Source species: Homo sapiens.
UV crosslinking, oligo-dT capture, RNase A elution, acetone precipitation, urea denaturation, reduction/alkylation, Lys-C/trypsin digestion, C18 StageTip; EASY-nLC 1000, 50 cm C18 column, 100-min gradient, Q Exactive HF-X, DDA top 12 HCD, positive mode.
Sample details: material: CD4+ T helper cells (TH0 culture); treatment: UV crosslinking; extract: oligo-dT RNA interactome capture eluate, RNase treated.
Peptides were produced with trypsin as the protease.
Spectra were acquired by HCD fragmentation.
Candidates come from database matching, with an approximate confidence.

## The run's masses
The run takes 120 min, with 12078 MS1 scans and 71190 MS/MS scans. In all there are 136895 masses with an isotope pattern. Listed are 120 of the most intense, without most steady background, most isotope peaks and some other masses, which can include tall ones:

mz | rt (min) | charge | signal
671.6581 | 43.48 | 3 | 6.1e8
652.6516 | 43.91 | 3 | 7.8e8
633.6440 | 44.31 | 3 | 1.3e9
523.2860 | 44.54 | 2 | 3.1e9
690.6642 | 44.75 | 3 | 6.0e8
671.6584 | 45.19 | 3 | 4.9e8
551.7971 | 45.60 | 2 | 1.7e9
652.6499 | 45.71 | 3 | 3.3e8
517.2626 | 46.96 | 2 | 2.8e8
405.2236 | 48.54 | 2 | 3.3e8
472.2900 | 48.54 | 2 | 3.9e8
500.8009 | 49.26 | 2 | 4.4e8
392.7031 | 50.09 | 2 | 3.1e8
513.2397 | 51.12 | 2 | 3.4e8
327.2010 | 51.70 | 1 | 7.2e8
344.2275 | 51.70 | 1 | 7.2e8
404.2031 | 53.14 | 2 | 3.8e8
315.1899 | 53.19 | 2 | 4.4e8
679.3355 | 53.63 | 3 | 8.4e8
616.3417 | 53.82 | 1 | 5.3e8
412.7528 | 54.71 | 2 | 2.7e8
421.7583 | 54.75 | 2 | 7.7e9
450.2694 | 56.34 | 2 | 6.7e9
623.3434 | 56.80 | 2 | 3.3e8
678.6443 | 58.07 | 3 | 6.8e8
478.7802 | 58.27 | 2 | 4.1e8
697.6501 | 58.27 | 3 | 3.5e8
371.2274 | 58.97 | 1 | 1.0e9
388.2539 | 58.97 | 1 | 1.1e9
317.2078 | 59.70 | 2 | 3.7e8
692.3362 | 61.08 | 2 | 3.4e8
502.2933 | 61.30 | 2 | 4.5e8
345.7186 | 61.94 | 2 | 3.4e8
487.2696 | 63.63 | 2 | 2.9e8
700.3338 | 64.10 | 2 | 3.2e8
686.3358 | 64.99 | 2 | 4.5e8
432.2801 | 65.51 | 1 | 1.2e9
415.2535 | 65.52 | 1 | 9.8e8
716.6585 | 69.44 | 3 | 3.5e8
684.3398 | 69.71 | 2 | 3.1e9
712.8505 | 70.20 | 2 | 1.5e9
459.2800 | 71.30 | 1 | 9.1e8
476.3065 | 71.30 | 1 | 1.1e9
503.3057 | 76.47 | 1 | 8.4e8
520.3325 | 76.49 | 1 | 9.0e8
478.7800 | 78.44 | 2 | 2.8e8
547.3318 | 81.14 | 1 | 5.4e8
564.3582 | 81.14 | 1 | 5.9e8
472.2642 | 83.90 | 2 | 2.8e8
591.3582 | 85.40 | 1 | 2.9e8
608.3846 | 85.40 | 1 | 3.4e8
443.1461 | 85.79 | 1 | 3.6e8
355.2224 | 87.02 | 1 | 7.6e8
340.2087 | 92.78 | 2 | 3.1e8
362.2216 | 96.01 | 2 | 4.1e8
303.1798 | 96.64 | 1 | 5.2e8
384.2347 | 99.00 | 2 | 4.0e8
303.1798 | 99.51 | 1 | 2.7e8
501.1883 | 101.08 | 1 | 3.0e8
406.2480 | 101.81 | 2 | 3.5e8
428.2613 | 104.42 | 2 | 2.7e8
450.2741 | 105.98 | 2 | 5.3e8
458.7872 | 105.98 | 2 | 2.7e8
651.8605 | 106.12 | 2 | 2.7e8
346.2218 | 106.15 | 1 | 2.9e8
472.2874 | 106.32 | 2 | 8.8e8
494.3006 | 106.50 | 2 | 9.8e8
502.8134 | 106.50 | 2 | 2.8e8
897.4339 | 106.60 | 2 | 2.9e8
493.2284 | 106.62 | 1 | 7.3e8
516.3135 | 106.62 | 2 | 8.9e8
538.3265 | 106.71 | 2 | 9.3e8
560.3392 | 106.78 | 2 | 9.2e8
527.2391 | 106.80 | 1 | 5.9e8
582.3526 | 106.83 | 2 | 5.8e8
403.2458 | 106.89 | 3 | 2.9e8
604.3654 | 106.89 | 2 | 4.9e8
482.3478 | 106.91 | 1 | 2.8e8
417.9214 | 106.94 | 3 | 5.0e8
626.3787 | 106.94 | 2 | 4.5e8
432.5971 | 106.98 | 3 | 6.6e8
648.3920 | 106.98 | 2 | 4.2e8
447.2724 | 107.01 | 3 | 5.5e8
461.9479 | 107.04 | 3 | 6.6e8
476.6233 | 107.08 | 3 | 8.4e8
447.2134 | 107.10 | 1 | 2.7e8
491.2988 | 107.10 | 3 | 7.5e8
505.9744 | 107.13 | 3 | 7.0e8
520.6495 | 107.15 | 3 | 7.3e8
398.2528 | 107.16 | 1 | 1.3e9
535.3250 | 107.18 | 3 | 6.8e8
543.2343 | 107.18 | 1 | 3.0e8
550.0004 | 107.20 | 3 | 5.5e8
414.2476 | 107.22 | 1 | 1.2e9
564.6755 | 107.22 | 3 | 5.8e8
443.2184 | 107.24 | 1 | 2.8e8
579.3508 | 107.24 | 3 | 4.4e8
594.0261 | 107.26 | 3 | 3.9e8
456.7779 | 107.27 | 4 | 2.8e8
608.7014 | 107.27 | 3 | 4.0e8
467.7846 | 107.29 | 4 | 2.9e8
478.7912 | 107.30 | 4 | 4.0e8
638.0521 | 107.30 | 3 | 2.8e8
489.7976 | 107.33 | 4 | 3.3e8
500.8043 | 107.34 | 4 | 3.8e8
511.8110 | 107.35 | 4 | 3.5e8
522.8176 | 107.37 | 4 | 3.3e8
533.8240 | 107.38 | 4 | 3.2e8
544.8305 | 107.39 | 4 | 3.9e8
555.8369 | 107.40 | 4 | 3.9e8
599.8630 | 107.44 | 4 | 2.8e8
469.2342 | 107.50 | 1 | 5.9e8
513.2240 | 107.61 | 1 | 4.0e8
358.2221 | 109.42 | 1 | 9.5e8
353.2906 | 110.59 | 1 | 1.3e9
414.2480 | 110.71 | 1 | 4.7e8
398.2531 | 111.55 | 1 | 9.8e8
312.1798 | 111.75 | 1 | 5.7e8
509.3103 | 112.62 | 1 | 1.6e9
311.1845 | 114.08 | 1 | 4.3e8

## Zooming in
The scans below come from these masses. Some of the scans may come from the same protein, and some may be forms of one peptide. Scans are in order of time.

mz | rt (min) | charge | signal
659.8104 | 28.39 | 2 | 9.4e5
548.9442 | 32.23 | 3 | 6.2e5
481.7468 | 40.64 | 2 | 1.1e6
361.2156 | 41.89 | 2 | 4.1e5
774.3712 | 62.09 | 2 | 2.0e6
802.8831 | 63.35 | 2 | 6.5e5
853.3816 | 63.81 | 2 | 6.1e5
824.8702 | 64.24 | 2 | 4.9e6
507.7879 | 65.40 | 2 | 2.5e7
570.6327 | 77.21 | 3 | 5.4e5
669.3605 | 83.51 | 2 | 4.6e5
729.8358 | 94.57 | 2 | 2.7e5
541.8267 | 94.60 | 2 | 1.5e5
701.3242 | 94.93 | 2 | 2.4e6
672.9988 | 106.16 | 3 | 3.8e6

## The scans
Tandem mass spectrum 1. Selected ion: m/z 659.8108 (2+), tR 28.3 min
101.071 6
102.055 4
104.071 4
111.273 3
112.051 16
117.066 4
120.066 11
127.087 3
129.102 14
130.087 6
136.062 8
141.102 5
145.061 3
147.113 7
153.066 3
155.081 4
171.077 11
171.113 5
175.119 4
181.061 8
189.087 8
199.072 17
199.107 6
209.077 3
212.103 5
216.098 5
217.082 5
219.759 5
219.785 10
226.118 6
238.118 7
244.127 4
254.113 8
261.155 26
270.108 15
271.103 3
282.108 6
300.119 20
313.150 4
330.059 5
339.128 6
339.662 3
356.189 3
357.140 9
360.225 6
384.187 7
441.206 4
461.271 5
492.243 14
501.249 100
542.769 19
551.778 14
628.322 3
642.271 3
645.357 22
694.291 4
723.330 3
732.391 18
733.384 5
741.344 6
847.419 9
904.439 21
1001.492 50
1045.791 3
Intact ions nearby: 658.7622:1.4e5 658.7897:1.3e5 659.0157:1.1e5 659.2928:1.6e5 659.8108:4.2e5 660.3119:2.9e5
Assignments:
mz,ion
102.055,a1
127.087,internal PG-28
129.102,y1-18
130.087,y1-17
147.113,y1
155.081,internal PG
171.113,internal TP-28
189.087,a2
199.072,b2-18
199.107,internal TP
217.082,b2
244.127,y2-17
261.155,y2
270.108,internal PGD
300.119,b3-18
357.140,internal PGDS
360.225,y3
461.271,y4
492.243,y10-18^2+
501.249,y10^2+
542.769,y11-18^2+
551.778,y11^2+
645.357,y6
732.391,y7
847.419,y8
904.439,y9
1001.492,y10
First choice: ESTPGDSPSTVNK (0.99)

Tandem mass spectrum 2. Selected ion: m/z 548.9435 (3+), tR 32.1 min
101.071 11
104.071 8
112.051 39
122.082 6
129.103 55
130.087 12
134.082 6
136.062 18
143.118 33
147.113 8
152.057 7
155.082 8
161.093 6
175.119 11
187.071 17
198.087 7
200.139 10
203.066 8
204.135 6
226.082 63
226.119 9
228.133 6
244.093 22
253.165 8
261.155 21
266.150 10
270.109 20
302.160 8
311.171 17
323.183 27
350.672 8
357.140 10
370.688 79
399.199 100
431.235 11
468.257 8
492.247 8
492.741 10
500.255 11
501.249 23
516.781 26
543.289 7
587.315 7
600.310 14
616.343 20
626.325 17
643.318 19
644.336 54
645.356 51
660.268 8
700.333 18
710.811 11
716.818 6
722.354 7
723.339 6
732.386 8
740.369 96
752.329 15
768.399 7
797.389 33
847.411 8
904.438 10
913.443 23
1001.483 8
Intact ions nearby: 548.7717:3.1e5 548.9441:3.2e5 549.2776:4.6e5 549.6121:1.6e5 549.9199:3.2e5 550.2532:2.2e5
Relative to scan 1, this peptide measures about 326.20 Da heavier. Recurring here: that scan's y1, y2, y6, y7, y8, y9, y10 and y10^2+. Shifted by that mass: scan 1's b2 to 543.289 (b4 here).
Assignments:
mz,ion
129.103,y1-18
130.087,y1-17
147.113,y1
253.165,b2-17
261.155,y2
270.109,internal PGD
323.183,y6^2+
357.140,internal PGDS
492.247,y10-18^2+
492.741,y10-17^2+
501.249,y10^2+
543.289,b4
616.343,a5
626.325,b5-18
644.336,b5
645.356,y6
732.386,y7
847.411,y8
904.438,y9
913.443,b8
1001.483,y10
First choice: LRE(+57.02)STPGDSPSTVNK (0.55); alternatively (+57.02)-LRESTPGDSPSTVNK (0.10)
These differ only in where the modification sits.

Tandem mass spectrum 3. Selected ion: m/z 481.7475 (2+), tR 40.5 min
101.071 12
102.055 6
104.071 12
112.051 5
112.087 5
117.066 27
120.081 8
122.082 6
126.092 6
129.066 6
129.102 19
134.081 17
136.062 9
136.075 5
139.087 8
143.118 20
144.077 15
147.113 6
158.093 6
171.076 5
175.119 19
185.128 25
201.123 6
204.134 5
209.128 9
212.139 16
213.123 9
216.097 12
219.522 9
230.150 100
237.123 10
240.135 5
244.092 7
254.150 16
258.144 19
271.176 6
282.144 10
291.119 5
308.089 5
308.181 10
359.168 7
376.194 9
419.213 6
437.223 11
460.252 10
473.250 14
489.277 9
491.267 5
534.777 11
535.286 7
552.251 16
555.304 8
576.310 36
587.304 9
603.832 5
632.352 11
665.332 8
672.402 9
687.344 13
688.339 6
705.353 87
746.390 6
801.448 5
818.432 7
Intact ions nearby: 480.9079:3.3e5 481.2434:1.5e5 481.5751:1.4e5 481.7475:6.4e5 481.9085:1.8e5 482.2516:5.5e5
Assignments:
mz,ion
102.055,Imm-E
112.087,Imm-R-17
117.066,a1
158.093,y1-17
175.119,y1
201.123,internal SI
230.150,a2
240.135,b2-18
258.144,b2
359.168,y3-17
376.194,y3
489.277,y4
576.310,y5
587.304,b5
687.344,y6-18
705.353,y6
818.432,y7
First choice: (+57.02)-SLESINSR (0.80)

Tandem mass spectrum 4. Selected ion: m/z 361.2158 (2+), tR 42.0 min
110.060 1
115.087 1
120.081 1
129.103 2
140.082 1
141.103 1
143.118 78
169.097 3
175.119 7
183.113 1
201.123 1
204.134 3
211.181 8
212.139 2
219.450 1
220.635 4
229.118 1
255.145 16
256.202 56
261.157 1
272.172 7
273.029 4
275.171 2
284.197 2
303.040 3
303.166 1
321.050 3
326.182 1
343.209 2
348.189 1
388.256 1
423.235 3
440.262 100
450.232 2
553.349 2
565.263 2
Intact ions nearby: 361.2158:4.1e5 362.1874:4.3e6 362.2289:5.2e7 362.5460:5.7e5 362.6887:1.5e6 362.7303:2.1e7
Assignments: none
First choice: no confident match

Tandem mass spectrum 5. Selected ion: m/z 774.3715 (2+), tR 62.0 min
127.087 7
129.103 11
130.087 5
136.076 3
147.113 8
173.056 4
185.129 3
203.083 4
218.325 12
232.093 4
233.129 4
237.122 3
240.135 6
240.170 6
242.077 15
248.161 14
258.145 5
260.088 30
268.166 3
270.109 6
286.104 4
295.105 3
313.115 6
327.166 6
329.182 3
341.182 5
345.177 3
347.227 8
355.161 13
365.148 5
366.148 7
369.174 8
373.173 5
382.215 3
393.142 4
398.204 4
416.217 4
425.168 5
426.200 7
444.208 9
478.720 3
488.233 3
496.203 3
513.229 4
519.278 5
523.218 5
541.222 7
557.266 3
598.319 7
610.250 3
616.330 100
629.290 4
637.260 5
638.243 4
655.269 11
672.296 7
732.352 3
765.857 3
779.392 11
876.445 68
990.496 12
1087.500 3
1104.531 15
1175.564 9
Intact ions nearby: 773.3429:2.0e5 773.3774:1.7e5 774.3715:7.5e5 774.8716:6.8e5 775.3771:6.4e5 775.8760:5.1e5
Assignments:
mz,ion
129.103,y1-18
130.087,y1-17
136.076,Imm-Y
147.113,y1
173.056,b2
185.129,internal LA
232.093,a3
240.135,internal GSL-18
242.077,b3-18
248.161,y2
258.145,internal GSL
260.088,b3
270.109,internal PGD
329.182,internal GSLA
345.177,a4
347.227,y3
355.161,b4-18
369.174,internal PGDV
373.173,b4
416.217,a5
426.200,b5-18
444.208,b5
519.278,y5
541.222,b6-17
598.319,y6-18
616.330,y6
629.290,internal PYPGDV
655.269,b7-17
672.296,b7
765.857,p-17^2+
779.392,y7
876.445,y8
990.496,y9
1087.500,y10-17
1104.531,y10
1175.564,y11
First choice: DGSLANNPYPGDVTK (0.99)

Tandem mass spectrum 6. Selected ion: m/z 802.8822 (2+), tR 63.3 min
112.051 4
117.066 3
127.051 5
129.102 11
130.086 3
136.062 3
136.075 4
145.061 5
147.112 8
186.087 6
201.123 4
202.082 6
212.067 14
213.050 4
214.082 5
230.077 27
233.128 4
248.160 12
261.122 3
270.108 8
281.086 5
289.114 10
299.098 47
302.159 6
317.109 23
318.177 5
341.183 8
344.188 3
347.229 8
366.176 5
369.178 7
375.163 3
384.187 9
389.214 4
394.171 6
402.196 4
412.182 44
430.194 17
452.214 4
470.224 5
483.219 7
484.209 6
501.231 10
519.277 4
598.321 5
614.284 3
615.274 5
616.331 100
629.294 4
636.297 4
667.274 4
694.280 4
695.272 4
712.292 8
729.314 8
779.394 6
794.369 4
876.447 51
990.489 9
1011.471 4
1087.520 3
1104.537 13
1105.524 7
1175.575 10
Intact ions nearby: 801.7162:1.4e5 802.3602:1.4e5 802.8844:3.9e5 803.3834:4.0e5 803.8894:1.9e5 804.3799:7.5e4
Assignments:
mz,ion
129.102,y1-18
130.086,y1-17
136.075,Imm-Y
145.061,a1
147.112,y1
186.087,internal AN
201.123,internal SL
202.082,a2
212.067,b2-18
230.077,b2
233.128,internal PY-28
248.160,y2
261.122,internal PY
270.108,internal PGD
289.114,a3
299.098,b3-18
317.109,b3
347.229,y3
369.178,internal PGDV
402.196,a4
412.182,b4-18
430.194,b4
470.224,internal PGDVT
483.219,b5-18
501.231,b5
519.277,y5
598.321,y6-18
615.274,b6
616.331,y6
629.294,internal PYPGDV
712.292,b7-17
729.314,b7
779.394,y7
794.369,p-17^2+
876.447,y8
990.489,y9
1104.537,y10
1175.575,y11
First choice: (+57.02)-DGSLANNPYPGDVTK (0.35); alternatively D(+57.02)GSLANNPYPGDVTK (0.35)
These differ only in where the modification sits.

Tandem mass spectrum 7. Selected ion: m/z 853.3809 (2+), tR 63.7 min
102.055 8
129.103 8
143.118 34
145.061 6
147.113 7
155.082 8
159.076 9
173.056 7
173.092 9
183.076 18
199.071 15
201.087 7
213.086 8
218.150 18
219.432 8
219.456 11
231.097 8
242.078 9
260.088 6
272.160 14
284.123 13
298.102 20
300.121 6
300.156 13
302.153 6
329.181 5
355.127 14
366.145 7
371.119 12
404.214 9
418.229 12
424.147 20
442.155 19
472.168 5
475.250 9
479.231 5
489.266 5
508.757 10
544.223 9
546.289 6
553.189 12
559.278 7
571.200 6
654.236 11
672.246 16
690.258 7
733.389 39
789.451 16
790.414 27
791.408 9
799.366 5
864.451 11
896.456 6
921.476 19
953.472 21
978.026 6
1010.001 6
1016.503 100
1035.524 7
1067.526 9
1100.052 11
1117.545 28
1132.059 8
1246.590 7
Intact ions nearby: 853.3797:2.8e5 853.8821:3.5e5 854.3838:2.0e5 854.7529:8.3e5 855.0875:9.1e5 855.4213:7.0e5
Assignments:
mz,ion
102.055,a1
129.103,y1-18
145.061,internal GS
147.113,y1
173.056,internal DG
173.092,a2
183.076,b2-18
201.087,b2
213.086,internal ET-18
218.150,y2
231.097,internal ET
242.078,internal DGS-18
260.088,internal DGS
284.123,internal PE(+57.02)
298.102,b3-18
329.181,y3-18
355.127,b4-18
418.229,y4
442.155,b5-18
489.266,y5
508.757,y9^2+
559.278,y10^2+
571.200,b6-18
672.246,b7-18
690.258,b7
733.389,y7
1016.503,y9
1117.545,y10
1246.590,y11
First choice: EADGSETPE(+57.02)PFAAEAK (0.45); alternatively EADGSETPEPFAAE(+57.02)AK (0.25)
These differ only in where the modification sits.

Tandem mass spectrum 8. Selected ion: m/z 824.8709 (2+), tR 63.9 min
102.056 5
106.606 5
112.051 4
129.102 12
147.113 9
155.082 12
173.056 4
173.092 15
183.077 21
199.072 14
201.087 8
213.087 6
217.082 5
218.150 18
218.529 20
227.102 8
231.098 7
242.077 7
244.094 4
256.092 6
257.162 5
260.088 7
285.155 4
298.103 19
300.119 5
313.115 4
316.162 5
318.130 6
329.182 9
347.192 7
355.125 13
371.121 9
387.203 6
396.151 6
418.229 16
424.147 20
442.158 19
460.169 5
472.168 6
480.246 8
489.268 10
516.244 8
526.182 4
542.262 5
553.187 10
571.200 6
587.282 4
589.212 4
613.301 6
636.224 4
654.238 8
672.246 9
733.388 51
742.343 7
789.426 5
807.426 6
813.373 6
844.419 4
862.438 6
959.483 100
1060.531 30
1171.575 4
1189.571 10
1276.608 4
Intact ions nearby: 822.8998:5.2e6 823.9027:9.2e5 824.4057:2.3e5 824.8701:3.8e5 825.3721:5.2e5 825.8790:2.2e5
Assignments:
mz,ion
102.056,a1
129.102,y1-18
147.113,y1
173.056,internal DG
173.092,a2
183.077,b2-18
199.072,internal SE-18
201.087,b2
213.087,internal ET-18
217.082,internal SE
218.150,y2
227.102,internal PE
231.098,internal ET
242.077,internal DGS-18
244.094,internal ADG
260.088,internal DGS
298.103,b3-18
300.119,internal SET-18
318.130,internal SET
329.182,y3-18
347.192,y3
355.125,b4-18
387.203,internal PFAA
418.229,y4
442.158,b5-18
460.169,b5
480.246,y9^2+
489.268,y5
516.244,internal PFAAE
542.262,internal PEPFA
571.200,b6-18
587.282,internal PFAAEA
589.212,b6
613.301,internal PEPFAA
672.246,b7-18
733.388,y7
844.419,y8-18
862.438,y8
959.483,y9
1060.531,y10
1171.575,y11-18
1189.571,y11
1276.608,y12
First choice: EADGSETPEPFAAEAK (0.99)

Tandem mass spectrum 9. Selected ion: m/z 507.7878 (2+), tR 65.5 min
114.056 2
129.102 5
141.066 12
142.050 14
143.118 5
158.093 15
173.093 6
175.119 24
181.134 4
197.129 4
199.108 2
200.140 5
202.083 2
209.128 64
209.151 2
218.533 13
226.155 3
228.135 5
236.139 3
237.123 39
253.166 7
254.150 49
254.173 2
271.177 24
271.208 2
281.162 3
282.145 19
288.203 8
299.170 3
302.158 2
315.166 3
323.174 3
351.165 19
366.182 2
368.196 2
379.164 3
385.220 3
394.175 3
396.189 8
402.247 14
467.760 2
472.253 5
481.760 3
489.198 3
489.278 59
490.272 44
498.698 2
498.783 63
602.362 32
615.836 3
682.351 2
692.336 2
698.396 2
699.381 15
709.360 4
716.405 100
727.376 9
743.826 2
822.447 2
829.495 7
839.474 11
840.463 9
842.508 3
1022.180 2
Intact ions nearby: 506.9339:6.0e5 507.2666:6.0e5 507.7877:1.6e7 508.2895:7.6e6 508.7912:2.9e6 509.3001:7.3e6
Assignments:
mz,ion
158.093,a1
175.119,y1
200.140,internal IN-28
202.083,internal SN
228.135,internal IN
236.139,y4-18^2+
271.177,a2
281.162,b2-18
282.145,b2-17
288.203,y2
299.170,b2
315.166,internal NLS
385.220,a3
396.189,b3-17
402.247,y3
472.253,y4-17
489.278,y4
498.783,p-18^2+
602.362,y5
698.396,y6-18
699.381,y6-17
709.360,b6-18
716.405,y6
727.376,b6
822.447,b7-18
829.495,y7
840.463,b7
First choice: (+57.02)-QINLSNIR (0.85)

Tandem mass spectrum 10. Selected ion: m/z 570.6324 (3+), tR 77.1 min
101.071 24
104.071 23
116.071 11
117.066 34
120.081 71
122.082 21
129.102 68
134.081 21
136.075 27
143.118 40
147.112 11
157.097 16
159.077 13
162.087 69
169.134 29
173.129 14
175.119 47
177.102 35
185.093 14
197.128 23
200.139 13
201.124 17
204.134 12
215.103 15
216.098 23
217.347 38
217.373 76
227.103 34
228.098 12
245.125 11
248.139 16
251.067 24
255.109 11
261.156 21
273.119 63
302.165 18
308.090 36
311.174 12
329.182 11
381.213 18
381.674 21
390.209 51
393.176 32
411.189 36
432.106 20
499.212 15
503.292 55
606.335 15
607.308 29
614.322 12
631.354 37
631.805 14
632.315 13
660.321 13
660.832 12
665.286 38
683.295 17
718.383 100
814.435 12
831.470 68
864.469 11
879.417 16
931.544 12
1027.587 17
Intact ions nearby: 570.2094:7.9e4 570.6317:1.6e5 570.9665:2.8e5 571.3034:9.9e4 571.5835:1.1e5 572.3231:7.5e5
Assignments:
mz,ion
101.071,Imm-Q
117.066,a1
175.119,y1
245.125,a2
255.109,b2-18
273.119,b2
329.182,internal LSQ
381.213,internal PSPV
390.209,y3
411.189,internal PEPS
499.212,b4
503.292,y4
606.335,y11^2+
607.308,internal PEPSPV
614.322,y5-17
631.354,y5
665.286,b6-18
683.295,b6
718.383,y6
814.435,y7-17
831.470,y7
879.417,b8
1027.587,y9
First choice: (+57.02)-SQPEPSPVLSQLSQR (0.65)

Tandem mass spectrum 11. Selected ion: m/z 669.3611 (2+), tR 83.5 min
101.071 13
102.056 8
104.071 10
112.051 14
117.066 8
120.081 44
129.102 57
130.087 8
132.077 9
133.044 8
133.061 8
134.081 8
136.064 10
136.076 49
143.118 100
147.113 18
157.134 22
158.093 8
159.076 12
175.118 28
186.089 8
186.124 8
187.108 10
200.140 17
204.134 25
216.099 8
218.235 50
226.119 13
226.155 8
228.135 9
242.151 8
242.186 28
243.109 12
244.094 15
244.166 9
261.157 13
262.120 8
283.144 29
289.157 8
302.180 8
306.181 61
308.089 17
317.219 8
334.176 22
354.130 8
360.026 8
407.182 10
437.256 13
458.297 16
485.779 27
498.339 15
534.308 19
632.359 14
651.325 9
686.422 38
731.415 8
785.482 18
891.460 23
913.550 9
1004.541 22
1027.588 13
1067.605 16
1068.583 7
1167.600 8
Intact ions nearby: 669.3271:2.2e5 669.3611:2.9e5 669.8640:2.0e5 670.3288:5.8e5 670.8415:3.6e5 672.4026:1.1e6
Assignments:
mz,ion
129.102,y1-18
130.087,y1-17
133.044,Imm-C(cam)
136.076,Imm-Y
143.118,a1
147.113,y1
242.186,y2-18
306.181,a2
334.176,b2
458.297,y4
632.359,y6
891.460,y8
1004.541,y9
1167.600,y10
First choice: (+57.02)-LYLC(+57.02)VSSPTIK (0.70)

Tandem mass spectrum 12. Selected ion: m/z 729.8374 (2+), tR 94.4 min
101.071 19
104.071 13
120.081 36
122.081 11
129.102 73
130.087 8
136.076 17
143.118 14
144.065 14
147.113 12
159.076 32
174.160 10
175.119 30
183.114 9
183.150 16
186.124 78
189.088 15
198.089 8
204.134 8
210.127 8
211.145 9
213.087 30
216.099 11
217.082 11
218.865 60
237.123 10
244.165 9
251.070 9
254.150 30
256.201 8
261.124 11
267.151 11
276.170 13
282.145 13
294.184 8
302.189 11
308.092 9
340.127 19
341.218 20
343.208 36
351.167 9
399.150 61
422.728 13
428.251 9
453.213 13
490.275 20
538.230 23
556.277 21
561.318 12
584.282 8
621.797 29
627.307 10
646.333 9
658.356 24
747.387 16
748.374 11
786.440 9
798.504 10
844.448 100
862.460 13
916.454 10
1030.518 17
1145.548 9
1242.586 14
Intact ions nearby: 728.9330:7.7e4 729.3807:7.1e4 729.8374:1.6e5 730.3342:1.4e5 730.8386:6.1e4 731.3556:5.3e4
Assignments:
mz,ion
120.081,Imm-F
175.119,y1
189.088,a2
217.082,b2
343.208,y3
399.150,internal PDE(+57.02)
422.728,y7^2+
490.275,y4
561.318,y5
621.797,y10^2+
747.387,y6
844.448,y7
1030.518,y8
1145.548,y9
1242.586,y10
First choice: DTPDE(+57.02)PWAFPAR (0.75)

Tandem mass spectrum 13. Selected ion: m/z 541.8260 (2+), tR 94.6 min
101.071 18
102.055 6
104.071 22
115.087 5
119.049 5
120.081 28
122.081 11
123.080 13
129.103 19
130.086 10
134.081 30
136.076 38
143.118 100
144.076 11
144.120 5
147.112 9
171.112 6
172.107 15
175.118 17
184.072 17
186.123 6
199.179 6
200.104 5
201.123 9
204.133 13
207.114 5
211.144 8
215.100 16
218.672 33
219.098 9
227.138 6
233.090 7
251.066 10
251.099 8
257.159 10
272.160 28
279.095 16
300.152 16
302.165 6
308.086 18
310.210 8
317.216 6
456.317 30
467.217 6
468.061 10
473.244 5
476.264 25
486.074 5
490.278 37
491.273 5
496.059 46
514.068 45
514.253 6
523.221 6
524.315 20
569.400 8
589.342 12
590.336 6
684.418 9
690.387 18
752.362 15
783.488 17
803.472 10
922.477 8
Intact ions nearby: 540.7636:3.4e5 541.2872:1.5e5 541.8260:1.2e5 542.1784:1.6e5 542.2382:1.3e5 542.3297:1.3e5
Assignments:
mz,ion
102.055,Imm-E
129.103,y1-18
130.086,y1-17
143.118,a1
144.120,a1 13C
147.112,y1
171.112,b1
272.160,a2
300.152,b2
310.210,internal PLV
456.317,y4
514.253,b4
569.400,y5
684.418,y6
783.488,y7
First choice: (+57.02)-LEVDIPLVK (0.60); alternatively LE(+57.02)VDIPLVK (0.15)
These differ only in where the modification sits.

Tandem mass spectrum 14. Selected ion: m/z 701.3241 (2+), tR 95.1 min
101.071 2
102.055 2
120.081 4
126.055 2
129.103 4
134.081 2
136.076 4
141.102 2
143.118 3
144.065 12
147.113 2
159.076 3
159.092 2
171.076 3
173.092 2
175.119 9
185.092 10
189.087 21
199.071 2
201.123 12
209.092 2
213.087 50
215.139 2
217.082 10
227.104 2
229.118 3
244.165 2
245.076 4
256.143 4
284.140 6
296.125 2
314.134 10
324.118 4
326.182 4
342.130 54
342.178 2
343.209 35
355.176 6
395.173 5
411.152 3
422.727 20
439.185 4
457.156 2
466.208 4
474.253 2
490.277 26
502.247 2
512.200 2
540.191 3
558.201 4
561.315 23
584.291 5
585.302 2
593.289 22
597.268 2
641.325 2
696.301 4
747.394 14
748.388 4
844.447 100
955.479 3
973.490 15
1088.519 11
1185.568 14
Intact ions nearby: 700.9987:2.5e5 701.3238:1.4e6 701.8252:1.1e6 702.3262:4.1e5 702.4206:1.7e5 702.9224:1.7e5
Assignments:
mz,ion
102.055,Imm-E
120.081,Imm-F
159.092,Imm-W
175.119,y1
185.092,internal PD-28
189.087,a2
199.071,b2-18
209.092,internal EP-18
213.087,internal PD
217.082,b2
227.104,internal EP
245.076,internal DE
256.143,internal PW-28
284.140,internal PW
296.125,b3-18
314.134,b3
324.118,internal PDE-18
326.182,y3-17
342.130,internal PDE
343.209,y3
355.176,internal PWA
411.152,b4-18
422.727,y7^2+
439.185,internal PDEP
490.277,y4
502.247,internal PWAF
540.191,b5-18
558.201,b5
561.315,y5
593.289,y10^2+
696.301,internal PDEPWA
747.394,y6
844.447,y7
955.479,y8-18
973.490,y8
1088.519,y9
1185.568,y10
First choice: DTPDEPWAFPAR (0.99)

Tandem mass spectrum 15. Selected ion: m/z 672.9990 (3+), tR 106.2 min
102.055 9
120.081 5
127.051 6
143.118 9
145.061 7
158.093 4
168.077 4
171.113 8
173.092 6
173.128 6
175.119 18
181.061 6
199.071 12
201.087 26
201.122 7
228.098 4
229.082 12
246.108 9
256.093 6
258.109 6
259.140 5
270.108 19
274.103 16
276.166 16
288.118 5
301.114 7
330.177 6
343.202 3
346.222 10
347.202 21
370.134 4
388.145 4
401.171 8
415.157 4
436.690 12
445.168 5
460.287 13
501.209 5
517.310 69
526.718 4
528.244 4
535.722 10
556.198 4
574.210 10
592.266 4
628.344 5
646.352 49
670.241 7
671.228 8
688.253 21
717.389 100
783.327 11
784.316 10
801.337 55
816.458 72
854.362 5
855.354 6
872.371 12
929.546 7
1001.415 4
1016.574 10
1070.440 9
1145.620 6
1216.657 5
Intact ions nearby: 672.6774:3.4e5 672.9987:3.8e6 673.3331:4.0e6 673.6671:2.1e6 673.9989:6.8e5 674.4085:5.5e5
Assignments:
mz,ion
102.055,Imm-E
143.118,internal VA-28
145.061,a1
158.093,y1-17
171.113,internal VA
173.092,internal AT
173.128,internal SL-28
175.119,y1
201.087,internal AE
201.122,internal SL
246.108,a2
256.093,b2-18
258.109,internal AEG
259.140,y2-17
270.108,internal AES-18
274.103,b2
276.166,y2
288.118,internal AES
301.114,internal NGE
330.177,y3-17
347.202,y3
370.134,b3-18
388.145,b3
415.157,internal NGEN
445.168,b4
460.287,y4
517.310,y5
556.198,b5-18
574.210,b5
628.344,y6-18
646.352,y6
670.241,b6-18
671.228,b6-17
688.253,b6
717.389,y7
783.327,b7-18
784.316,b7-17
801.337,b7
816.458,y8
854.362,b8-18
855.354,b8-17
872.371,b8
929.546,y9
1001.415,b9
1016.574,y10
1070.440,b10-18
1145.620,y11
1216.657,y12
First choice: D(+57.02)TNGENIAESLVAEGLATR (0.60); alternatively (+57.02)-DTNGENIAESLVAEGLATR (0.05)
These differ only in where the modification sits.

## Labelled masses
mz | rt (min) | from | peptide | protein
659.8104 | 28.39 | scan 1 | ESTPGDSPSTVNK | UBAP2
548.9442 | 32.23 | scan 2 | LRE(+57.02)STPGDSPSTVNK (uncertain) | UBAP2, if the peptide is right
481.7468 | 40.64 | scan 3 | (+57.02)-SLESINSR (uncertain) | RPL30, if the peptide is right
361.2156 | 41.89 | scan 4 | unknown | -
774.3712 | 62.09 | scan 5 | DGSLANNPYPGDVTK | UBAP2
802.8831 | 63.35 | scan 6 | (+57.02)-DGSLANNPYPGDVTK (only a guess) | UBAP2, if the peptide is right
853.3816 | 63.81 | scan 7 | EADGSETPE(+57.02)PFAAEAK (only a guess) | SND1, if the peptide is right
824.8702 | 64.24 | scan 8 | EADGSETPEPFAAEAK | SND1
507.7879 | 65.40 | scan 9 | (+57.02)-QINLSNIR | SND1
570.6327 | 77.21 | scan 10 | (+57.02)-SQPEPSPVLSQLSQR (uncertain) | UBAP2, if the peptide is right
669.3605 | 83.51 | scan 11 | (+57.02)-LYLC(+57.02)VSSPTIK (uncertain) | CPEB4 (or a close relative), if the peptide is right
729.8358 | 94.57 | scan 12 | DTPDE(+57.02)PWAFPAR (uncertain) | SND1, if the peptide is right
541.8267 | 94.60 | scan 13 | (+57.02)-LEVDIPLVK (uncertain) | EIF4G2, if the peptide is right
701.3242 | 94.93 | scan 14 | DTPDEPWAFPAR | SND1
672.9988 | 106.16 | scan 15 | D(+57.02)TNGENIAESLVAEGLATR (uncertain) | SND1, if the peptide is right

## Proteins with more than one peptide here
- Scans 1 and 5: 2 peptides of Ubiquitin-associated protein 2 (UBAP2, Q5T6F2). These scans cover residues 467-479 and 854-868 of its 1119 residues. Scans 2, 6 and 10 may belong here too.
- Scans 8, 9 and 14: 3 peptides of Staphylococcal nuclease domain-containing protein 1 (SND1, Q7KZF4). These scans cover residues 48-55, 72-83 and 234-249 of its 910 residues. Scans 7, 12 and 15 may belong here too.